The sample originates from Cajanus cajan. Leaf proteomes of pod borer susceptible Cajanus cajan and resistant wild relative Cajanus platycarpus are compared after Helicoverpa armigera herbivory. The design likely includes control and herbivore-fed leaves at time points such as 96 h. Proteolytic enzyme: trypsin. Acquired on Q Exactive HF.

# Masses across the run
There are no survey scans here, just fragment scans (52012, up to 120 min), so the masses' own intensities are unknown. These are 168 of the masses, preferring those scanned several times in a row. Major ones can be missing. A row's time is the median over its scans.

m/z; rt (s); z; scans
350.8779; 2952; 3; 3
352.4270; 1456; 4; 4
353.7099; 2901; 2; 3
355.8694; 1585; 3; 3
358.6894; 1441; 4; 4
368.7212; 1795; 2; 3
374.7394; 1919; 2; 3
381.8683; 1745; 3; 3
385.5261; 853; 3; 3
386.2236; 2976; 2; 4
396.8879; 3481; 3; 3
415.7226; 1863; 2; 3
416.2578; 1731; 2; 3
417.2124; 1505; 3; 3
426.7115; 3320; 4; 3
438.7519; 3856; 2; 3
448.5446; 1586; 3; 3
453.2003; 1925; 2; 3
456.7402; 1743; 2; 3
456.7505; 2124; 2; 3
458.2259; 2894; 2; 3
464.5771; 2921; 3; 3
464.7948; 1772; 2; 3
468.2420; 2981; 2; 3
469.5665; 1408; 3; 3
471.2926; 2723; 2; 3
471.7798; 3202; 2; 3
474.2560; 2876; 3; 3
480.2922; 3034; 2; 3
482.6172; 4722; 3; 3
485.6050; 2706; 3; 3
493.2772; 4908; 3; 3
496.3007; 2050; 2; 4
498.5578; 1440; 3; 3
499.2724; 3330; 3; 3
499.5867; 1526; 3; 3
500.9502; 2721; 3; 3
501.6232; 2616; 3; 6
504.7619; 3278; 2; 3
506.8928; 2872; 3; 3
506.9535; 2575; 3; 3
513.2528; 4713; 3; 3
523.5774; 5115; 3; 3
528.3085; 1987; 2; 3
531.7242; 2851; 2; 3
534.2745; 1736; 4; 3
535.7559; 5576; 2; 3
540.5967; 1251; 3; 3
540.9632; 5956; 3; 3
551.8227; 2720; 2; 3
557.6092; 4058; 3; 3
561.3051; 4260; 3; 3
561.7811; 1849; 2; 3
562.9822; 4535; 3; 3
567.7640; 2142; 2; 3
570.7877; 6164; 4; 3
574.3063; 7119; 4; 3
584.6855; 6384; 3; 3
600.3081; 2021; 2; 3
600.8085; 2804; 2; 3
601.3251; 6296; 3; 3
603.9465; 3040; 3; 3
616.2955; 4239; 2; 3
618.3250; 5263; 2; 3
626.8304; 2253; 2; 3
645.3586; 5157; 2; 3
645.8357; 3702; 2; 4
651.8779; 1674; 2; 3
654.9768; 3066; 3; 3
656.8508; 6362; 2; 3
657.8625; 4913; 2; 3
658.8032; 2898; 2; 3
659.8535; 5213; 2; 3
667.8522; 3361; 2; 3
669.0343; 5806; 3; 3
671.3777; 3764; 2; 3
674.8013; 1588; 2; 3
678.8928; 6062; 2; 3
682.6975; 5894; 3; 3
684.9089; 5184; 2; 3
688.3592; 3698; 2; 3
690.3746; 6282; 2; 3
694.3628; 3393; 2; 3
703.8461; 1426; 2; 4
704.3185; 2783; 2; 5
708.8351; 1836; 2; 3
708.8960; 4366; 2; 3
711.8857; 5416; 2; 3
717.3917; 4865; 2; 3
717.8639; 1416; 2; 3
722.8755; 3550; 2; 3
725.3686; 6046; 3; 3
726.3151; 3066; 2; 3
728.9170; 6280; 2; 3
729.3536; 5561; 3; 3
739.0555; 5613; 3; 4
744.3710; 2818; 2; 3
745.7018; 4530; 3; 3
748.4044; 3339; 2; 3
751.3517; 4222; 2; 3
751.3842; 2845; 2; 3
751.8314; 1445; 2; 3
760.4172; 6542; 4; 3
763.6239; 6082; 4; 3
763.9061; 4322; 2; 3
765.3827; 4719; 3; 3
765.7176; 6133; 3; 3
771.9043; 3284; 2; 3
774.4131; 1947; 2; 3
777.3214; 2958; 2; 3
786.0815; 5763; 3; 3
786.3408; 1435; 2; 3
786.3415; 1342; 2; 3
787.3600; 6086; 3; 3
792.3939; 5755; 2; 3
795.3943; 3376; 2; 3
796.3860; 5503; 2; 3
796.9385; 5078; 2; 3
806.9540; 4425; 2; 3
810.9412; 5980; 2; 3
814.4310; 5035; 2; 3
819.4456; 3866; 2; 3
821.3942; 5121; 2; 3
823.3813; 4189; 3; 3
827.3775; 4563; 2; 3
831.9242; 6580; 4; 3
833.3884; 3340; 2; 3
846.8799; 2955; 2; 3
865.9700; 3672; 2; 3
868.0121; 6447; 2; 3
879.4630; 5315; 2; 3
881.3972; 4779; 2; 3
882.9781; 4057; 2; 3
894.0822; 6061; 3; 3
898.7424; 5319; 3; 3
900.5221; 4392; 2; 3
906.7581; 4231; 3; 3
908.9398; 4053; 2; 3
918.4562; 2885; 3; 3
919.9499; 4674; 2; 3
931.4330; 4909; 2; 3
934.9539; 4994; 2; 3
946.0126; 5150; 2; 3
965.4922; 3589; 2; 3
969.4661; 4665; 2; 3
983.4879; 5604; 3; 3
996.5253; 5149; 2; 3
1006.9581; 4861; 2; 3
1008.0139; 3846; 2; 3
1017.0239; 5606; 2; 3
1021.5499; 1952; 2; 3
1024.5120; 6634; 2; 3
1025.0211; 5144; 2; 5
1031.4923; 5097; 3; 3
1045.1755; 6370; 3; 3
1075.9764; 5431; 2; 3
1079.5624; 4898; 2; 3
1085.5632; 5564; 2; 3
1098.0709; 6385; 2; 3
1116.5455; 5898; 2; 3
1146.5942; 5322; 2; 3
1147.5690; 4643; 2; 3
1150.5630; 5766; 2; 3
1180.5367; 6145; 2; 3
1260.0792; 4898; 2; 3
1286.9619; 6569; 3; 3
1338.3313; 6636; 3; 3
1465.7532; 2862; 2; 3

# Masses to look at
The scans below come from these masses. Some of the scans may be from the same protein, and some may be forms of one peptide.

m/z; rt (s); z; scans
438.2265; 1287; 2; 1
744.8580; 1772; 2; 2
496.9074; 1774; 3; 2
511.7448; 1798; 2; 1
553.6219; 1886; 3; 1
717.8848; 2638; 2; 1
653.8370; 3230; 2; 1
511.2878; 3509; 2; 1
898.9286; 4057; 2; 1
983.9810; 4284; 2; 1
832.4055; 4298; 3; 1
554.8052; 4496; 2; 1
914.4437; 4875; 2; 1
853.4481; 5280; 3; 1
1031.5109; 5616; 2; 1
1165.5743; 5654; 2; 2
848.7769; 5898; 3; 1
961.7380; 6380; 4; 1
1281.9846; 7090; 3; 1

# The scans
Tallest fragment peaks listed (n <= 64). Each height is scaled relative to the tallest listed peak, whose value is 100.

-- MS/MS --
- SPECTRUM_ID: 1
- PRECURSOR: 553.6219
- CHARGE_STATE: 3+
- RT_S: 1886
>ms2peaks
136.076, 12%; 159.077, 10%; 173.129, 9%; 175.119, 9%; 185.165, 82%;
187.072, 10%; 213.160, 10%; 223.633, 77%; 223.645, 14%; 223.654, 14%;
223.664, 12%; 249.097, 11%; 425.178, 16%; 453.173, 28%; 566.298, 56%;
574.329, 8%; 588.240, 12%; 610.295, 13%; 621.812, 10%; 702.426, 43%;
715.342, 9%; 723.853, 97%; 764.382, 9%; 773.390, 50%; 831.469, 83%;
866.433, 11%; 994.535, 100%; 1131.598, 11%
First choice: IVGEEHYETAQRVK - 0.90
Fragment assignments:
mz,ion
136.076,immonium Y
159.077,internal GE-CO
185.165,a2
187.072,internal GE
213.160,b2
453.173,internal GEEH
566.298,y9++
621.812,y10-H2O++
702.426,y6
715.342,y12-NH3++
723.853,y12++
764.382,y13-H2O++
773.390,y13++
831.469,y7
994.535,y8
1131.598,y9

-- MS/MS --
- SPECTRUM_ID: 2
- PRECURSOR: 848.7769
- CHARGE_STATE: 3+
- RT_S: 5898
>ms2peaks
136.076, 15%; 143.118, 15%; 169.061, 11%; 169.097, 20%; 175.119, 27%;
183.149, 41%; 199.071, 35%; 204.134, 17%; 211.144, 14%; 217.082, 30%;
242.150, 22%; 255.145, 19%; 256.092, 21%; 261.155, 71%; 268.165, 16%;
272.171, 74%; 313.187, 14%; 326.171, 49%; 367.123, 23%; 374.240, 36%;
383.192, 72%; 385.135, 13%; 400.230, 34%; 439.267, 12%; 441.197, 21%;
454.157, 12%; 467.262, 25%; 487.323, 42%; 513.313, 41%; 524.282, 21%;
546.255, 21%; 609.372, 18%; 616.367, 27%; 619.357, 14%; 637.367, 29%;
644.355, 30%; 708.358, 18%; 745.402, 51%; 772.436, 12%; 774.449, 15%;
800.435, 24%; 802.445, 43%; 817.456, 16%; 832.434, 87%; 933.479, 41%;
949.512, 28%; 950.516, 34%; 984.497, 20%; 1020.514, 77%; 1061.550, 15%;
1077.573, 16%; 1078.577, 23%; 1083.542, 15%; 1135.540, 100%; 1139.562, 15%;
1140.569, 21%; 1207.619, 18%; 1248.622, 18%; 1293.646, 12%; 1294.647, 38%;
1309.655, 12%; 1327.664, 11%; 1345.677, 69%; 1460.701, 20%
First choice: GLAAK[+43.0058]GIYPAVDPLDSTSTMLQPR - 0.90
Fragment assignments:
mz,ion
136.076,immonium Y
143.118,a2
169.097,internal PA
175.119,y1
183.149,internal PL-CO
211.144,internal PL
242.150,b3
255.145,y2-NH3
268.165,internal PAV
272.171,y2
313.187,b4
326.171,internal DPL
383.192,internal PAVD
400.230,y3
441.197,internal DPLD
467.262,b5-NH3
513.313,y4
524.282,b6-NH3
637.367,b7-NH3
644.355,y5
745.402,y6
800.435,b8-NH3
817.456,b8
832.434,y7
933.479,y8
1020.514,y9
1135.540,y10
1248.622,y11
1327.664,y12-H2O
1345.677,y12
1460.701,y13

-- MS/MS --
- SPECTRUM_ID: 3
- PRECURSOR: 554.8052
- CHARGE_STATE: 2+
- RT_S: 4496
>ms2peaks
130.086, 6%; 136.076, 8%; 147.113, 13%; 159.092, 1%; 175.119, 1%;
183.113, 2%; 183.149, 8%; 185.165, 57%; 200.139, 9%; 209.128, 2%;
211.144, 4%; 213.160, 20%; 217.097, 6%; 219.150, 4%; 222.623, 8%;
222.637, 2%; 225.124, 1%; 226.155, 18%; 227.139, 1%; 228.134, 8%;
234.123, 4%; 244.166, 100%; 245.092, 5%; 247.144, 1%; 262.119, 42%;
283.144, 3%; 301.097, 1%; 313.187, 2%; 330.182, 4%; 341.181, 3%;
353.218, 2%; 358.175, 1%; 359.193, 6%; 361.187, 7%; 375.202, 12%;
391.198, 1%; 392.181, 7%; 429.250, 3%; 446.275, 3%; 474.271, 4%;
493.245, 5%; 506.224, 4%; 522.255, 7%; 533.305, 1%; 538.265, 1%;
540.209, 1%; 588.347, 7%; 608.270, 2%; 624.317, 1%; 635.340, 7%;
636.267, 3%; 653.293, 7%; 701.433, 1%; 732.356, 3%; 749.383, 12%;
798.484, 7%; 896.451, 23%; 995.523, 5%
First choice: IVFNIYDPK - 0.99
Fragment assignments:
mz,ion
130.086,y1-NH3
136.076,immonium Y
147.113,y1
185.165,a2
200.139,internal NI-CO
213.160,b2
219.150,internal VF-CO
226.155,y2-H2O
227.139,y2-NH3
228.134,internal NI
234.123,internal FN-CO
244.166,y2
247.144,internal VF
262.119,internal FN
341.181,y3-H2O
359.193,y3
361.187,internal VFN
375.202,internal FNI
391.198,internal NIY
392.181,internal IYD
446.275,a4
474.271,b4
506.224,internal NIYD
522.255,y4
538.265,internal FNIY
635.340,y5
732.356,y6-NH3
749.383,y6
896.451,y7
995.523,y8

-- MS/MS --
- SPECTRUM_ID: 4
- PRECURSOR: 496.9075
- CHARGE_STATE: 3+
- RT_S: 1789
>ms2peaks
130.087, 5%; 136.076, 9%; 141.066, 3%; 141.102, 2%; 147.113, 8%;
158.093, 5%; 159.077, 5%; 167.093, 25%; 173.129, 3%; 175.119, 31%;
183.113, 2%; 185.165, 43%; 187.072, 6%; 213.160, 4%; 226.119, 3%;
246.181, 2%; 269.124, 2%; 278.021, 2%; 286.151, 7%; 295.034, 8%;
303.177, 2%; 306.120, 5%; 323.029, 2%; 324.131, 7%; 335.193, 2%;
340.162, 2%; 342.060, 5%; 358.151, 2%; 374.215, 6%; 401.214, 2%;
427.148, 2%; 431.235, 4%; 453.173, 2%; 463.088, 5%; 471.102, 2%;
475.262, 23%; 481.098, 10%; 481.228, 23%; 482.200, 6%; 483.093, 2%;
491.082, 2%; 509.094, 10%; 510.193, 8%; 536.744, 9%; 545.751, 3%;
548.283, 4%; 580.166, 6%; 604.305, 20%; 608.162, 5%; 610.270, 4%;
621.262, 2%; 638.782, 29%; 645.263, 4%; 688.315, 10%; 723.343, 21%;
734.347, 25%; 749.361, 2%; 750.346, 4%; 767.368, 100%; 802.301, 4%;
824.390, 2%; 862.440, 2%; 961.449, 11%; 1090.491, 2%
Compared with scan 1, the neutral mass is about 170.14 Da lighter. Shared peaks include that scan's b2. Shifted by that mass, divided by the ion's charge: that scan's y9 to 961.449 (y7 here), y9++ to 481.228 (y7++ here), y12++ to 638.782 (y10++ here), y13++ to 688.315 (y11++ here).
First choice: IVGEEH[+57.0215]YETAQR - 0.75
Fragment assignments:
mz,ion
136.076,immonium Y
158.093,y1-NH3
159.077,internal GE-CO
175.119,y1
185.165,a2
187.072,internal GE
213.160,b2
286.151,y2-NH3
303.177,y2
306.120,internal EH[+57.0215]-H2O
324.131,internal EH[+57.0215]
358.151,internal H[+57.0215]Y
374.215,y3
453.173,internal EEH[+57.0215]
475.262,y4
481.228,y7++
510.193,internal GEEH[+57.0215]
536.744,y8-H2O++
545.751,y8++
604.305,y5
610.270,y9++
638.782,y10++
688.315,y11++
749.361,y6-H2O
750.346,y6-NH3
767.368,y6
961.449,y7
1090.491,y8

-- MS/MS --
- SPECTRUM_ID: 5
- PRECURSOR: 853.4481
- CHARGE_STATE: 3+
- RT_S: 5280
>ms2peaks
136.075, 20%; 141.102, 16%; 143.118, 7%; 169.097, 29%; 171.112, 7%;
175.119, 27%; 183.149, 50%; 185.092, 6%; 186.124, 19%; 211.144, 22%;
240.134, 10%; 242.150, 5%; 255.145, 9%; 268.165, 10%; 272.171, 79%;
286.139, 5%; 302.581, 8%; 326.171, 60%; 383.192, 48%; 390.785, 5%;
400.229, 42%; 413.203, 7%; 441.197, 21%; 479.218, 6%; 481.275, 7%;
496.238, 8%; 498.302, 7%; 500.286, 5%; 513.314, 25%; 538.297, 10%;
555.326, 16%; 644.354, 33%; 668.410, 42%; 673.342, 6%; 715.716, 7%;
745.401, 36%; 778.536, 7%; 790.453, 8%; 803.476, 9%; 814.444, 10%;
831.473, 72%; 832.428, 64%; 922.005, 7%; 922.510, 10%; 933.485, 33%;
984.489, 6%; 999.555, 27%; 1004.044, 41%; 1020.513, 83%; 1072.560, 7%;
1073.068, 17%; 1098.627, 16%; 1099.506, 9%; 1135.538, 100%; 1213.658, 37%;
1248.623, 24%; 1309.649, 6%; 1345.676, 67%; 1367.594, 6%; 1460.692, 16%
Relative to scan 2, this peptide measures about 14.01 Da heavier. The peaks in common include that scan's y6, y7, y8, y9, y10, y11, y12 and y13. Moved by the same mass: scan 2's b8 to 831.473.
First choice: GLAAK[+57.0215]GIYPAVDPLDSTSTMLQPR - 0.70
Fragment assignments:
mz,ion
136.075,immonium Y
141.102,internal PA-CO
143.118,a2
169.097,internal PA
171.112,b2
175.119,y1
183.149,internal PL-CO
211.144,internal PL
242.150,b3
255.145,y2-NH3
268.165,internal PAV
272.171,y2
286.139,internal AVD
326.171,internal DPL
383.192,internal PAVD
400.229,y3
413.203,internal PLDS
441.197,internal DPLD
481.275,b5-NH3
498.302,b5
500.286,b10++
513.314,y4
538.297,b6-NH3
555.326,b6
644.354,y5
668.410,b7
673.342,y12++
745.401,y6
803.476,a8
814.444,b8-NH3
831.473,b8
832.428,y7
933.485,y8
999.555,b10
1020.513,y9
1098.627,b11
1135.538,y10
1213.658,b12
1248.623,y11
1345.676,y12
1460.692,y13

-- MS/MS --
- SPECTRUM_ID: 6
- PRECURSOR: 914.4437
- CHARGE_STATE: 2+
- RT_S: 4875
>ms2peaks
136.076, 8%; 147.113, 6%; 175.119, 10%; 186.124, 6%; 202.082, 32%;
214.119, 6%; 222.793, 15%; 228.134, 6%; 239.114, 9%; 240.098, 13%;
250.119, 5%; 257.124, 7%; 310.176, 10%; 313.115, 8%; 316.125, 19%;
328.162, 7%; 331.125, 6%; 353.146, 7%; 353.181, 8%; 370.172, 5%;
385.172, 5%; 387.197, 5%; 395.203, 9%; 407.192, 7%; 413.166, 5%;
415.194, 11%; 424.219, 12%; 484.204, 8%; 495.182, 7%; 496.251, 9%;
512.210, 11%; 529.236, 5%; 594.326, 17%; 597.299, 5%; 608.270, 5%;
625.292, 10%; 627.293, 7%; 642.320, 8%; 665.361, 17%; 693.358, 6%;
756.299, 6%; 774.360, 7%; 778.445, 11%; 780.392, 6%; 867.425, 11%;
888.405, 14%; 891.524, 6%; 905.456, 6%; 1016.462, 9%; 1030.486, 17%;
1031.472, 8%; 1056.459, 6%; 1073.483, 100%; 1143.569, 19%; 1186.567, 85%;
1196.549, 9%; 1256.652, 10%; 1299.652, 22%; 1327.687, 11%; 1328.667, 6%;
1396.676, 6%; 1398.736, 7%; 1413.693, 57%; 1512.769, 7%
First choice: SNNVNIIGQNFMTGYR - 0.99
Fragment assignments:
mz,ion
136.076,immonium Y
175.119,y1
186.124,internal NV-CO
202.082,b2
214.119,internal NV
228.134,internal NI
316.125,b3
328.162,internal NNV
387.197,a4
395.203,y3
415.194,b4
496.251,y4
512.210,b5-NH3
529.236,b5
625.292,b6-NH3
627.293,y5
642.320,b6
774.360,y6
888.405,y7
1016.462,y8
1056.459,y9-NH3
1073.483,y9
1186.567,y10
1299.652,y11
1396.676,y12-NH3
1413.693,y12
1512.769,y13
Probable second peptide in the scan: QQLENC[+57.0215]YLLAGINYK (2+), giving y1 147.113, b2 257.124, y2 310.176, y3 424.219, y5 594.326, y6 665.361, y7 778.445, y8 891.524, y11 1328.667

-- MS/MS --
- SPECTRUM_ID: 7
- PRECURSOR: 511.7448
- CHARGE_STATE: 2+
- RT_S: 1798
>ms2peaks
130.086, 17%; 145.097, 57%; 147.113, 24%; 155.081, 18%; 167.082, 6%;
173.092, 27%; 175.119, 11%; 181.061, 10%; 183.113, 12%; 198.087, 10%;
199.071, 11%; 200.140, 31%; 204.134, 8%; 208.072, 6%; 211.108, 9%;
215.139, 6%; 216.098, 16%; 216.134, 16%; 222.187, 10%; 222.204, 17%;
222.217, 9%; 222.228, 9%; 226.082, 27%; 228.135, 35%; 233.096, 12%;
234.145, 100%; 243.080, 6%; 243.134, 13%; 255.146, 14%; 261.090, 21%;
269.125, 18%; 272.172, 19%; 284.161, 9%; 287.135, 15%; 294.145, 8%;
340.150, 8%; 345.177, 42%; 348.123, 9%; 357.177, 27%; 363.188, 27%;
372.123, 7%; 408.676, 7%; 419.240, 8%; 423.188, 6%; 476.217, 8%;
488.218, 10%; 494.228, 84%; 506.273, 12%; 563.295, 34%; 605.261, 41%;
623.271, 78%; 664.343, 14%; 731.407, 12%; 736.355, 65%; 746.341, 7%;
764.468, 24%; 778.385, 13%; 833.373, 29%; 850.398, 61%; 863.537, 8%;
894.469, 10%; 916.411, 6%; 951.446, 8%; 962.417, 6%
First choice: ATNLEMESK - 0.99
Fragment assignments:
mz,ion
130.086,y1-NH3
145.097,a2
147.113,y1
155.081,b2-H2O
173.092,b2
198.087,internal TN-H2O
200.140,internal NL-CO
215.139,internal LE-CO
216.098,internal TN
216.134,y2-H2O
228.135,internal NL
233.096,internal EM-CO
234.145,y2
243.080,internal EM-H2O
243.134,internal LE
261.090,internal EM
269.125,b3-H2O
287.135,b3
345.177,y3-H2O
348.123,internal MES
357.177,internal NLE
363.188,y3
476.217,y4-H2O
488.218,internal NLEM
494.228,y4
605.261,y5-H2O
623.271,y5
736.355,y6
833.373,y7-NH3
850.398,y7
951.446,y8

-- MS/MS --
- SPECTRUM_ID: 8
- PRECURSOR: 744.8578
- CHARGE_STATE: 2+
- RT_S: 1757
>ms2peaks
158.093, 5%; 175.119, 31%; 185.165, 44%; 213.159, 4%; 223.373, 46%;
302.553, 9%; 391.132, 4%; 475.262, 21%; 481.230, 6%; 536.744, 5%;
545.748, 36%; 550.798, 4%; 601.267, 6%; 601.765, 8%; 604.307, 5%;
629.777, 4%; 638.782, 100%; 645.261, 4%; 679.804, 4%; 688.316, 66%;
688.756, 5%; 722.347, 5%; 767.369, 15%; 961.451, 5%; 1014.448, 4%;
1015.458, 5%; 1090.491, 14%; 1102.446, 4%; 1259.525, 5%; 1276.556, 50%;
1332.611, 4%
Relative to scan 1, the neutral mass is about 170.14 Da lighter. The peaks in common include scan 1's b2. Moved by the same mass, divided by the ion's charge: scan 1's y9 to 961.451 (y7 here), y9++ to 481.230 (y7++ here), y12++ to 638.782 (y10++ here), y13++ to 688.316 (y11++ here).
First choice: IVGEEH[+57.0215]YETAQR - 0.75
Fragment assignments:
mz,ion
158.093,y1-NH3
175.119,y1
185.165,a2
213.159,b2
475.262,y4
481.230,y7++
536.744,y8-H2O++
545.748,y8++
601.267,y9-H2O++
601.765,y9-H2O++ iso1
604.307,y5
629.777,y10-H2O++
638.782,y10++
679.804,y11-NH3++
688.316,y11++
722.347,b6
767.369,y6
961.451,y7
1014.448,b8
1015.458,b8 iso1
1090.491,y8
1259.525,y10-NH3
1276.556,y10

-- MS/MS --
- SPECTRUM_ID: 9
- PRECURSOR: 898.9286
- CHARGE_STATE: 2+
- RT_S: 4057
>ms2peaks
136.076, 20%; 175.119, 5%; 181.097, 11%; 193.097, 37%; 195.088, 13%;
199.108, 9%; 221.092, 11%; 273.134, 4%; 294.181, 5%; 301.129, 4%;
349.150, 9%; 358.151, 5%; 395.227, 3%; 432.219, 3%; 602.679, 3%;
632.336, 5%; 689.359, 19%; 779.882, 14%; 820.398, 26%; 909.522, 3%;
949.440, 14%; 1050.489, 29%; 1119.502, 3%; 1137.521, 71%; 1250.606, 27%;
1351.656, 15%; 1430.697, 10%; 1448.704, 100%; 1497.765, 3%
First choice: GYQPTLSTEMGSLQER - 0.99
Fragment assignments:
mz,ion
136.076,immonium Y
175.119,y1
181.097,internal PT-H2O
193.097,a2
199.108,internal PT
221.092,b2
349.150,b3
432.219,y3
632.336,y5
689.359,y6
779.882,y14-H2O++
820.398,y7
949.440,y8
1050.489,y9
1119.502,y10-H2O
1137.521,y10
1250.606,y11
1351.656,y12
1430.697,y13-H2O
1448.704,y13

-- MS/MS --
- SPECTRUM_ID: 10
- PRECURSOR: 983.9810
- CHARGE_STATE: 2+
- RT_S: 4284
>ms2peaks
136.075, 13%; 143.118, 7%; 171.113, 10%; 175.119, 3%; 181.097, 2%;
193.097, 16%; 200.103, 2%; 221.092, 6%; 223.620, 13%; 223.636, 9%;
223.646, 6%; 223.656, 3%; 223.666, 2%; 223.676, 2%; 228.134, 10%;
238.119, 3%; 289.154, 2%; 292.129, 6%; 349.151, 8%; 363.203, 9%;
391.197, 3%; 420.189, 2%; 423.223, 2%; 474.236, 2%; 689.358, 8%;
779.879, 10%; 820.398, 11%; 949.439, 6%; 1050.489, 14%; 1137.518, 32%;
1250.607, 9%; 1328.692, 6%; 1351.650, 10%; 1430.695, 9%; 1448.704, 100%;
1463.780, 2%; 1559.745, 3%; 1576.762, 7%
Relative to scan 9, this peptide measures about 170.10 Da heavier. Recurring here: scan 9's y6, y7, y8, y9, y10, y11, y12 and y13. Shifted by that mass: that scan's b2 to 391.197 (b4 here).
First choice: AVGYQPTLSTEMGSLQER - 0.99
Fragment assignments:
mz,ion
136.075,immonium Y
143.118,a2
171.113,b2
175.119,y1
193.097,internal GY-CO
221.092,internal GY
228.134,b3
292.129,internal YQ
349.151,internal GYQ
363.203,a4
391.197,b4
689.358,y6
779.879,y14-H2O++
820.398,y7
949.439,y8
1050.489,y9
1137.518,y10
1250.607,y11
1351.650,y12
1430.695,y13-H2O
1448.704,y13
1559.745,y14-NH3
1576.762,y14

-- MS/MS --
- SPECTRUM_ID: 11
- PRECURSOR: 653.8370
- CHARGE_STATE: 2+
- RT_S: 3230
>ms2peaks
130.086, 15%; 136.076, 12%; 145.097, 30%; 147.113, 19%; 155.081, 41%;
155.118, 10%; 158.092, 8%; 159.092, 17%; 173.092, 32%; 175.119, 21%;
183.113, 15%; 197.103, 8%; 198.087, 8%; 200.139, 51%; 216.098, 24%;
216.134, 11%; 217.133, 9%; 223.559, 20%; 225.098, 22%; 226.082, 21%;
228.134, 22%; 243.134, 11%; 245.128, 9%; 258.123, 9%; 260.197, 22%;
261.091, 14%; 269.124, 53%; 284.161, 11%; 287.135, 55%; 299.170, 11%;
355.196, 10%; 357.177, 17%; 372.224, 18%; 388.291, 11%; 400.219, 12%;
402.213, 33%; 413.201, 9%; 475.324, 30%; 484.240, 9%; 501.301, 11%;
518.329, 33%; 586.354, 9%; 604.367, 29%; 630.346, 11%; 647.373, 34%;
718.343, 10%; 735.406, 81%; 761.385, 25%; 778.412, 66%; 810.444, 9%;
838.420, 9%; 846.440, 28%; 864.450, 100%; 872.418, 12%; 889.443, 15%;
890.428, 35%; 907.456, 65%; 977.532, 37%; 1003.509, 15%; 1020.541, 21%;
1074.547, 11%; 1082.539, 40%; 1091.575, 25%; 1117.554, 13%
Compared with scan 7, the neutral mass is about 284.18 Da heavier. The peaks in common include that scan's b2, b3 and y1. Moved by the same mass: scan 7's y2 to 518.329 (y4 here), y3 to 647.373 (y5 here), y4 to 778.412 (y6 here), y5 to 907.456 (y7 here), y6 to 1020.541 (y8 here).
First choice: ATNLEMESK[+43.0058]LK - 0.75
Fragment assignments:
mz,ion
130.086,y1-NH3
145.097,a2
147.113,y1
155.081,b2-H2O
173.092,b2
198.087,internal TN-H2O
200.139,internal NL-CO
216.098,internal TN
228.134,internal NL
243.134,internal LE
260.197,y2
261.091,internal EM
269.124,b3-H2O
287.135,b3
357.177,internal NLE
372.224,a4
400.219,b4
501.301,y4-NH3
518.329,y4
630.346,y5-NH3
647.373,y5
761.385,y6-NH3
778.412,y6
889.443,y7-H2O
890.428,y7-NH3
907.456,y7
1003.509,y8-NH3
1020.541,y8
1117.554,y9-NH3

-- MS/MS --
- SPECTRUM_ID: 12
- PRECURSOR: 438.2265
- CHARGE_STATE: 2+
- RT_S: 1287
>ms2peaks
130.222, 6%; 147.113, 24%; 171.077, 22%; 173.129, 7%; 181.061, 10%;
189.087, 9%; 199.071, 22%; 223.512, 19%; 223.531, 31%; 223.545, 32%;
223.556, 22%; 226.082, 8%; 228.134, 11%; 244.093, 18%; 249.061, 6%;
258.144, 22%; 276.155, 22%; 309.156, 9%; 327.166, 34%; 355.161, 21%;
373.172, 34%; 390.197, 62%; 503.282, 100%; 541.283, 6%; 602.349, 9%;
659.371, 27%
First choice: ESGVINEK - 0.99
Fragment assignments:
mz,ion
147.113,y1
189.087,a2
199.071,b2-H2O
226.082,internal NE-H2O
228.134,internal IN
244.093,internal NE
258.144,y2-H2O
276.155,y2
355.161,b4-H2O
373.172,b4
390.197,y3
503.282,y4
602.349,y5
659.371,y6

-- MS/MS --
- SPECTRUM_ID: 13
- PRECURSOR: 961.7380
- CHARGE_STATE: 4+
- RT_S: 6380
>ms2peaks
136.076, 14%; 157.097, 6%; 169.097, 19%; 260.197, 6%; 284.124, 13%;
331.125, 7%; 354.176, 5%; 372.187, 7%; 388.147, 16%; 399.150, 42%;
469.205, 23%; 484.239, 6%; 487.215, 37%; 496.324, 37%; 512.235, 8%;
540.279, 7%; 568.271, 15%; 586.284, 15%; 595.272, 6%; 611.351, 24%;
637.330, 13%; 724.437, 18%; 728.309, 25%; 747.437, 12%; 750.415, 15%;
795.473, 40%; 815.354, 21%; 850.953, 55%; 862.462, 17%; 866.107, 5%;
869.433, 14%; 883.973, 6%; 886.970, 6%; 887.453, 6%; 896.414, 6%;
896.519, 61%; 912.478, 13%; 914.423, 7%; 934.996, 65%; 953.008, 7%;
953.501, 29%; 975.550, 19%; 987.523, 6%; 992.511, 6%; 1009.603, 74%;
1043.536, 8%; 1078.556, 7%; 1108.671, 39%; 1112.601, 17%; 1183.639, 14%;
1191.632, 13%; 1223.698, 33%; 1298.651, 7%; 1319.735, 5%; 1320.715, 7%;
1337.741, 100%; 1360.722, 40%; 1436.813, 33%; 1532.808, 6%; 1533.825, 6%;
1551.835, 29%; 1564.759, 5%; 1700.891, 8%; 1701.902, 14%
First choice: EGSITSIQAVYVPADDLTDPAPATTFAHLDATTVLSR - 0.90
Fragment assignments:
mz,ion
136.076,immonium Y
284.124,internal PAD
399.150,internal PADD
512.235,internal PADDL
747.437,y7
850.953,y16++
862.462,y8
866.107,y25+++
869.433,b9-H2O
887.453,b9
934.996,y18++
975.550,y9
992.511,y19++
1112.601,y10
1183.639,y11
1298.651,y25++
1532.808,y14
1700.891,y16
1701.902,y16 iso1
Probable second peptide in the scan: VGSQDVNDVLTAIDHVIK (2+), giving b2 157.097, y2 260.197, b4 372.187, b5 487.215, y4 496.324, b6 586.284, y5 611.351, y6 724.437, y7 795.473, b8 815.354, y8 896.519, b9 914.423, y9 1009.603, y10 1108.671, y11 1223.698, y12 1337.741, y13 1436.813, y14 1551.835, b15 1564.759

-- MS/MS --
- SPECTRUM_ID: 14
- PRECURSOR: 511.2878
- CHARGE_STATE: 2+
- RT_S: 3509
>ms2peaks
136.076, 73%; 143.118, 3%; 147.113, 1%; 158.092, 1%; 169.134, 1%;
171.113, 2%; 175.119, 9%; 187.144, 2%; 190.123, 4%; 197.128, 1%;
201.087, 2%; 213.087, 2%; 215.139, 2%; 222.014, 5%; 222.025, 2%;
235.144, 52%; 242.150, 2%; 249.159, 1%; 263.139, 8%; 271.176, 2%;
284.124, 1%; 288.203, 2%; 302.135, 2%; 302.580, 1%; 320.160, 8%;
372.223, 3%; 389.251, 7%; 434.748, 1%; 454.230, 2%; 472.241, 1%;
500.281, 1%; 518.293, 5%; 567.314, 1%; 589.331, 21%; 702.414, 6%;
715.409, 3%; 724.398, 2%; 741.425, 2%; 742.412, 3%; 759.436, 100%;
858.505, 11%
First choice: YVGLAETIR - 0.99
Fragment assignments:
mz,ion
136.076,immonium Y
143.118,internal GL-CO
158.092,y1-NH3
171.113,internal GL
175.119,y1
187.144,internal TI-CO
197.128,internal TI-H2O
201.087,internal AE
215.139,internal TI
235.144,a2
242.150,internal GLA
263.139,b2
271.176,y2-NH3
284.124,internal AET-H2O
288.203,y2
302.135,internal AET
320.160,b3
372.223,y3-NH3
389.251,y3
500.281,y4-H2O
518.293,y4
589.331,y5
702.414,y6
741.425,y7-H2O
742.412,y7-NH3
759.436,y7
858.505,y8

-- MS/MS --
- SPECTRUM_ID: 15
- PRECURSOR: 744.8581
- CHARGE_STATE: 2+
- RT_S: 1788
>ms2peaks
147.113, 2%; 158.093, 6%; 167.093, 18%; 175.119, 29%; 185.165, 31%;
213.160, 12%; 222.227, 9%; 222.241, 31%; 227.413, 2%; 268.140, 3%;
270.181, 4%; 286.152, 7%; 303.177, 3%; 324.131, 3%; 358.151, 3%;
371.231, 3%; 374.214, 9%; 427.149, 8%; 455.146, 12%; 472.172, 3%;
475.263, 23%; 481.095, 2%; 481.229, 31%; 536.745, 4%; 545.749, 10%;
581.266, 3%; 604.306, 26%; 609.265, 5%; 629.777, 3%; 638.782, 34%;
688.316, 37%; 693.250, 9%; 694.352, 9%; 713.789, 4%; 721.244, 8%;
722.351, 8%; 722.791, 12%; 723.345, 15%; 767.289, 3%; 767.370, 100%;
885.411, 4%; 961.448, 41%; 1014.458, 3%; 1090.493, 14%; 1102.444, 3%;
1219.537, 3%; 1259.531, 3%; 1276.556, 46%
Compared with scan 1, the neutral mass is about 170.14 Da lighter. Recurring here: that scan's b2. Shifted by that mass, divided by the ion's charge: scan 1's y9 to 961.448 (y7 here), y9++ to 481.229 (y7++ here), y12++ to 638.782 (y10++ here), y13++ to 688.316 (y11++ here).
First choice: IVGEEH[+57.0215]YETAQR - 0.75
Fragment assignments:
mz,ion
158.093,y1-NH3
175.119,y1
185.165,a2
213.160,b2
270.181,b3
286.152,y2-NH3
303.177,y2
324.131,internal EH[+57.0215]
358.151,internal H[+57.0215]Y
374.214,y3
475.263,y4
481.229,y7++
536.745,y8-H2O++
545.749,y8++
604.306,y5
629.777,y10-H2O++
638.782,y10++
688.316,y11++
694.352,a6
722.351,b6
767.370,y6
885.411,b7
961.448,y7
1014.458,b8
1090.493,y8
1219.537,y9
1259.531,y10-NH3
1276.556,y10

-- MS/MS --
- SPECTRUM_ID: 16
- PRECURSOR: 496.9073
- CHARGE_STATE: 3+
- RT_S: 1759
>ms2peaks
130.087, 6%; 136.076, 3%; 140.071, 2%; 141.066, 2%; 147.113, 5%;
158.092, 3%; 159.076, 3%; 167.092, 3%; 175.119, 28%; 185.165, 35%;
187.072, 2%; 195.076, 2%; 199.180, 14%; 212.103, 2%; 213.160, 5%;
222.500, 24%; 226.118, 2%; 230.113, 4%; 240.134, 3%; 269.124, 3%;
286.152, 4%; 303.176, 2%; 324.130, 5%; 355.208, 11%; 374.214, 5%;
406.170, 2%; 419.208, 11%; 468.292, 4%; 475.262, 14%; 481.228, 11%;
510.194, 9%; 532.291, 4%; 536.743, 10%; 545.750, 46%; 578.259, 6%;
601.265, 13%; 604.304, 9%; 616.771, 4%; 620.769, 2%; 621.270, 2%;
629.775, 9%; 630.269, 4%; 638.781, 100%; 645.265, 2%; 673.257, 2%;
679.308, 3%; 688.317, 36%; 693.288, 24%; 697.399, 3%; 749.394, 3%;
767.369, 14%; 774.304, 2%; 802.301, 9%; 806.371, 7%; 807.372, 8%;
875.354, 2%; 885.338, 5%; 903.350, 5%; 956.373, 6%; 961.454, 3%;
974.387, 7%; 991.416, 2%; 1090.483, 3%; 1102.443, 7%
Relative to scan 1, this peptide measures about 170.14 Da lighter. The peaks in common include scan 1's b2. Shifted by that mass, divided by the ion's charge: scan 1's y9 to 961.454 (y7 here), y9++ to 481.228 (y7++ here), y12++ to 638.781 (y10++ here), y13++ to 688.317 (y11++ here).
First choice: IVGEEH[+57.0215]YETAQR - 0.90
Fragment assignments:
mz,ion
136.076,immonium Y
158.092,y1-NH3
159.076,internal GE-CO
175.119,y1
185.165,a2
187.072,internal GE
213.160,b2
286.152,y2-NH3
303.176,y2
324.130,internal EH[+57.0215]
374.214,y3
475.262,y4
481.228,y7++
510.194,internal GEEH[+57.0215]
536.743,y8-H2O++
545.750,y8++
601.265,y9-H2O++
604.304,y5
629.775,y10-H2O++
630.269,y10-NH3++
638.781,y10++
679.308,y11-H2O++
688.317,y11++
767.369,y6
961.454,y7
1090.483,y8

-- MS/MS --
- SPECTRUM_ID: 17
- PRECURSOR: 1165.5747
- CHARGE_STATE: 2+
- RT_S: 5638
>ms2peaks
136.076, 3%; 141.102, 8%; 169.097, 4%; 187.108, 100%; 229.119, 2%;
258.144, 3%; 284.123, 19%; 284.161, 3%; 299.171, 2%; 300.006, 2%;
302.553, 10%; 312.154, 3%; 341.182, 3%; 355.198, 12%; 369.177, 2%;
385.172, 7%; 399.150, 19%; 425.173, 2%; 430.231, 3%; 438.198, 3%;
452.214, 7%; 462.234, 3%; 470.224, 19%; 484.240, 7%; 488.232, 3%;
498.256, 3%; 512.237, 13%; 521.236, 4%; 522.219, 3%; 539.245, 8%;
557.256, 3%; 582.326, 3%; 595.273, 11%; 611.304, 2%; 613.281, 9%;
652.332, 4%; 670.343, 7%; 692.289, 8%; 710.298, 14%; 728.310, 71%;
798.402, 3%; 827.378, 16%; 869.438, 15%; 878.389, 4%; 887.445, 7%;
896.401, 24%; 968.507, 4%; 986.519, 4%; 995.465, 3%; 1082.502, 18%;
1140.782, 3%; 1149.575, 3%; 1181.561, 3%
First choice: EGSITSIQAVYVPADDLTDPAPA - 0.90
Fragment assignments:
mz,ion
136.076,immonium Y
169.097,y2-H2O
187.108,y2
229.119,internal DL
258.144,y3
284.123,internal PAD
299.171,internal QAV
355.198,y4
369.177,b4-H2O
385.172,internal TDPA
399.150,internal PADD
430.231,internal TSIQ
452.214,y5-H2O
462.234,internal QAVY
470.224,y5
488.232,b5
512.237,internal PADDL
557.256,b6-H2O
613.281,internal PADDLT
670.343,b7-H2O
798.402,b8-H2O
869.438,b9-H2O
887.445,b9
896.401,y9-H2O
968.507,b10-H2O
986.519,b10
1082.502,y11
1149.575,b11
1181.561,y12

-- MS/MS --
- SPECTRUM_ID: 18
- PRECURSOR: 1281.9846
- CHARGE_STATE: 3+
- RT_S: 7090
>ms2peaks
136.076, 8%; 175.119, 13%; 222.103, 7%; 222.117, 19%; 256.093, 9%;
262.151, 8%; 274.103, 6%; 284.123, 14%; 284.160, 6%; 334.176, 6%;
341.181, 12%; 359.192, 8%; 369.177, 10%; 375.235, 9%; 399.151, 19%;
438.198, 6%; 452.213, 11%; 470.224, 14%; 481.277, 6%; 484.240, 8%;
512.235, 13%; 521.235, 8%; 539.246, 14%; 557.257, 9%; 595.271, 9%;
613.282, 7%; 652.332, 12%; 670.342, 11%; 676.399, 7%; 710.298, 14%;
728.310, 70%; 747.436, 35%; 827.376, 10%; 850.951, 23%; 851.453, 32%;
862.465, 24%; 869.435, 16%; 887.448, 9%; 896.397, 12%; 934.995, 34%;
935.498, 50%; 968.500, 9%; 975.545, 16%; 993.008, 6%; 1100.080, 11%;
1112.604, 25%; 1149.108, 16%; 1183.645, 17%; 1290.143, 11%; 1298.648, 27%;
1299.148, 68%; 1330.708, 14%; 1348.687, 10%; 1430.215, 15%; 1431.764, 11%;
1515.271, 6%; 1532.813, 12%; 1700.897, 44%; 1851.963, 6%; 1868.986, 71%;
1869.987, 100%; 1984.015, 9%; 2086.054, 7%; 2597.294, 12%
The same neutral mass as scan 13, at another charge, but 12 min later. Shared peaks include that scan's y9, y10, y11, y14, y16, y16++, y18++ and y25++.
First choice: EGSITSIQAVYVPADDLTDPAPATTFAHLDATTVLSR - 0.99
Fragment assignments:
mz,ion
136.076,immonium Y
175.119,y1
256.093,b3-H2O
262.151,y2
274.103,b3
284.123,internal PAD
334.176,internal AVY
341.181,internal APAT
359.192,internal GSIT
369.177,b4-H2O
375.235,y3
399.151,internal PADD
470.224,b5-H2O
512.235,internal PADDL
557.257,b6-H2O
613.282,internal PADDLT
670.342,b7-H2O
676.399,y6
747.436,y7
850.951,y16++
851.453,y16++ iso1
862.465,y8
869.435,b9-H2O
887.448,b9
934.995,y18++
935.498,y18++ iso1
968.500,b10-H2O
975.545,y9
1112.604,y10
1183.645,y11
1290.143,y25-NH3++
1298.648,y25++
1299.148,y25++ iso1
1330.708,y12
1431.764,y13
1532.813,y14
1700.897,y16
1851.963,y18-NH3
1868.986,y18
1869.987,y18 iso1
1984.015,y19

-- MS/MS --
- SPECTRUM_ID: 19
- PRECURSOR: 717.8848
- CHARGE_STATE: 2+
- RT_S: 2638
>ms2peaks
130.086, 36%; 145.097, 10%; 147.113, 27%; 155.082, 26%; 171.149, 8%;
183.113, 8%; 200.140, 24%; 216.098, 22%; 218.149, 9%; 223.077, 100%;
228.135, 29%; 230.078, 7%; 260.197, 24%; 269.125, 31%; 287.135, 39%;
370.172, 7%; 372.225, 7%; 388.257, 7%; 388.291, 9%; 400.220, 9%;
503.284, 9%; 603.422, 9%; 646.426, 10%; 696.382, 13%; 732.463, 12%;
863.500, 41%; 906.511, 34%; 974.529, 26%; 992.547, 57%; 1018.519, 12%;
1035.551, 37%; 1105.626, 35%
First choice: ATNLEMESK[+43.0058]LKK - 0.35; ATNLEMESKLK[+43.0058]K - 0.05
The site of the modification is ambiguous.
Fragment assignments (best match):
mz,ion
130.086,y1-NH3
145.097,a2
147.113,y1
155.082,b2-H2O
269.125,b3-H2O
287.135,b3
372.225,a4
388.291,y3
400.220,b4
646.426,y5
906.511,y7
1018.519,y8-NH3
1035.551,y8

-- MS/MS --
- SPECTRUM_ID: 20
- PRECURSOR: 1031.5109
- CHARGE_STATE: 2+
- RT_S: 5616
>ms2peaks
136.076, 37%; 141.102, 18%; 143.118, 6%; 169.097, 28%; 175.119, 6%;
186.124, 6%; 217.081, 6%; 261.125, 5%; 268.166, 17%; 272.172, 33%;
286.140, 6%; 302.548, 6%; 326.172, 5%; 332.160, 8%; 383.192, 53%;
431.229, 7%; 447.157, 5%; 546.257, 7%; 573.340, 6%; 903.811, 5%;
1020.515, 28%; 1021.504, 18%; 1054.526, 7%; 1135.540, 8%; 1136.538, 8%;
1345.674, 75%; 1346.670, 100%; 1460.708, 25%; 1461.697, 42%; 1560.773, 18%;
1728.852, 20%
First choice: GIYPAVDPLDSTSTMLQ[+0.9840]PR - 0.85
Fragment assignments:
mz,ion
136.076,immonium Y
141.102,internal PA-CO
143.118,a2
169.097,internal PA
175.119,y1
261.125,internal YP
268.166,internal PAV
272.172,y2
286.140,internal AVD
326.172,internal DPL
332.160,internal YPA
383.192,internal PAVD
431.229,b4
1021.504,y9
1136.538,y10
1346.670,y12
1461.697,y13
1560.773,y14
1728.852,y16

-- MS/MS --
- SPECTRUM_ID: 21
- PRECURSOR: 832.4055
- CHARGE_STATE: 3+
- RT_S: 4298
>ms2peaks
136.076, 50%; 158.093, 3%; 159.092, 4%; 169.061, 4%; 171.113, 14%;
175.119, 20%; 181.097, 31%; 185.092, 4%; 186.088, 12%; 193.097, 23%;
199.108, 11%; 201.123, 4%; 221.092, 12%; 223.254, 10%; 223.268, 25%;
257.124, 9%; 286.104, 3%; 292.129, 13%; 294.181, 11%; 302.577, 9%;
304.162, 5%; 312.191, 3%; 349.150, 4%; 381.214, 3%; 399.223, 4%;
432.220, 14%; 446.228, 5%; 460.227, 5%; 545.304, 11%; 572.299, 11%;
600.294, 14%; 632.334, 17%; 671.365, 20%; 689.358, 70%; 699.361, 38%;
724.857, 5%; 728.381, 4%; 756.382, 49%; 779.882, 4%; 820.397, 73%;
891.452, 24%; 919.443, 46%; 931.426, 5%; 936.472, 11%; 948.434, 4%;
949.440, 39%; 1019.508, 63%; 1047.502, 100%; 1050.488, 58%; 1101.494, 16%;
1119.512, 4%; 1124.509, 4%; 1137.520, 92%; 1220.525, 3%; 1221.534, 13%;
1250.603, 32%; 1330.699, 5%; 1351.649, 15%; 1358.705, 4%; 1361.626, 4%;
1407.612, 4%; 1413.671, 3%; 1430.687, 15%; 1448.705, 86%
Against scan 10, the neutral mass is about 528.25 Da heavier. The peaks in common include scan 10's y6, y7, y8, y9, y10, y11, y12 and y13. Shifted by that mass: that scan's b2 to 699.361 (b7 here), b3 to 756.382 (b8 here), b4 to 919.443 (b9 here).
First choice: GRMPSAVGYQPTLSTEMGSLQER - 0.99
Fragment assignments:
mz,ion
136.076,immonium Y
158.093,y1-NH3
171.113,internal AV
175.119,y1
181.097,internal PT-H2O
185.092,internal PS
193.097,internal GY-CO
199.108,internal PT
201.123,internal LS
221.092,internal GY
292.129,internal YQ
294.181,internal PTL-H2O
304.162,y2
312.191,internal PTL
349.150,internal GYQ
399.223,internal PTLS
432.220,y3
460.227,b9++
545.304,y4
572.299,a6
600.294,b6
632.334,y5
671.365,a7
689.358,y6
699.361,b7
724.857,y13++
756.382,b8
779.882,y14-H2O++
820.397,y7
891.452,a9
919.443,b9
931.426,y8-H2O
949.440,y8
1019.508,a10
1047.502,b10
1050.488,y9
1119.512,y10-H2O
1137.520,y10
1250.603,y11
1351.649,y12
1430.687,y13-H2O
1448.705,y13

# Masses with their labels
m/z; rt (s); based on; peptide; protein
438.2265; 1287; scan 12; ESGVINEK; atpB
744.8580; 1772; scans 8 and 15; IVGEEH[+57.0215]YETAQR (uncertain); atpB, if the peptide is right
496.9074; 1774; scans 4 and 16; IVGEEH[+57.0215]YETAQR; atpB
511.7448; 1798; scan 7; ATNLEMESK; atpB
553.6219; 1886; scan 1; IVGEEHYETAQRVK; atpB
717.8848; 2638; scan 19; ATNLEMESK[+43.0058]LKK (only a guess); atpB, if the peptide is right
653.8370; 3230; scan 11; ATNLEMESK[+43.0058]LK (uncertain); atpB, if the peptide is right
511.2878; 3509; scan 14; YVGLAETIR; atpB
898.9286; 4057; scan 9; GYQPTLSTEMGSLQER; atpB
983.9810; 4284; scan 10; AVGYQPTLSTEMGSLQER; atpB
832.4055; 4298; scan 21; GRMPSAVGYQPTLSTEMGSLQER; atpB
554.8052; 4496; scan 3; IVFNIYDPK; Aspartic proteinase-like protein 1 (A0A151THU3)
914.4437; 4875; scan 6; SNNVNIIGQNFMTGYR; Aspartic proteinase-like protein 1 (A0A151THU3)
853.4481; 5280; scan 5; GLAAK[+57.0215]GIYPAVDPLDSTSTMLQPR (uncertain); atpB, if the peptide is right
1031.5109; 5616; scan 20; GIYPAVDPLDSTSTMLQ[+0.9840]PR; atpB
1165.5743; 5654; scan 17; EGSITSIQAVYVPADDLTDPAPA; atpB
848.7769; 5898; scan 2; GLAAK[+43.0058]GIYPAVDPLDSTSTMLQPR; atpB
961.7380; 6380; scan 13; EGSITSIQAVYVPADDLTDPAPATTFAHLDATTVLSR; atpB
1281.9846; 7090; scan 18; EGSITSIQAVYVPADDLTDPAPATTFAHLDATTVLSR; atpB

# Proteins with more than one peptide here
- Scans 1, 2, 7, 9, 10, 12, 13, 14, 16, 17, 18, 20 and 21: 12 peptides of ATP synthase subunit beta, chloroplastic (atpB, A0A1D8DBZ8). These scans cover residues 218-225, 290-312, 318-392, 448-456 and 487-495 of its 498 residues. Scans 4, 5, 8, 11, 15 and 19 may belong here too.
- Scans 3 and 6: 2 peptides of Aspartic proteinase-like protein 1 (KK1_012928, A0A151THU3). These scans cover residues 101-109 and 368-383 of its 463 residues.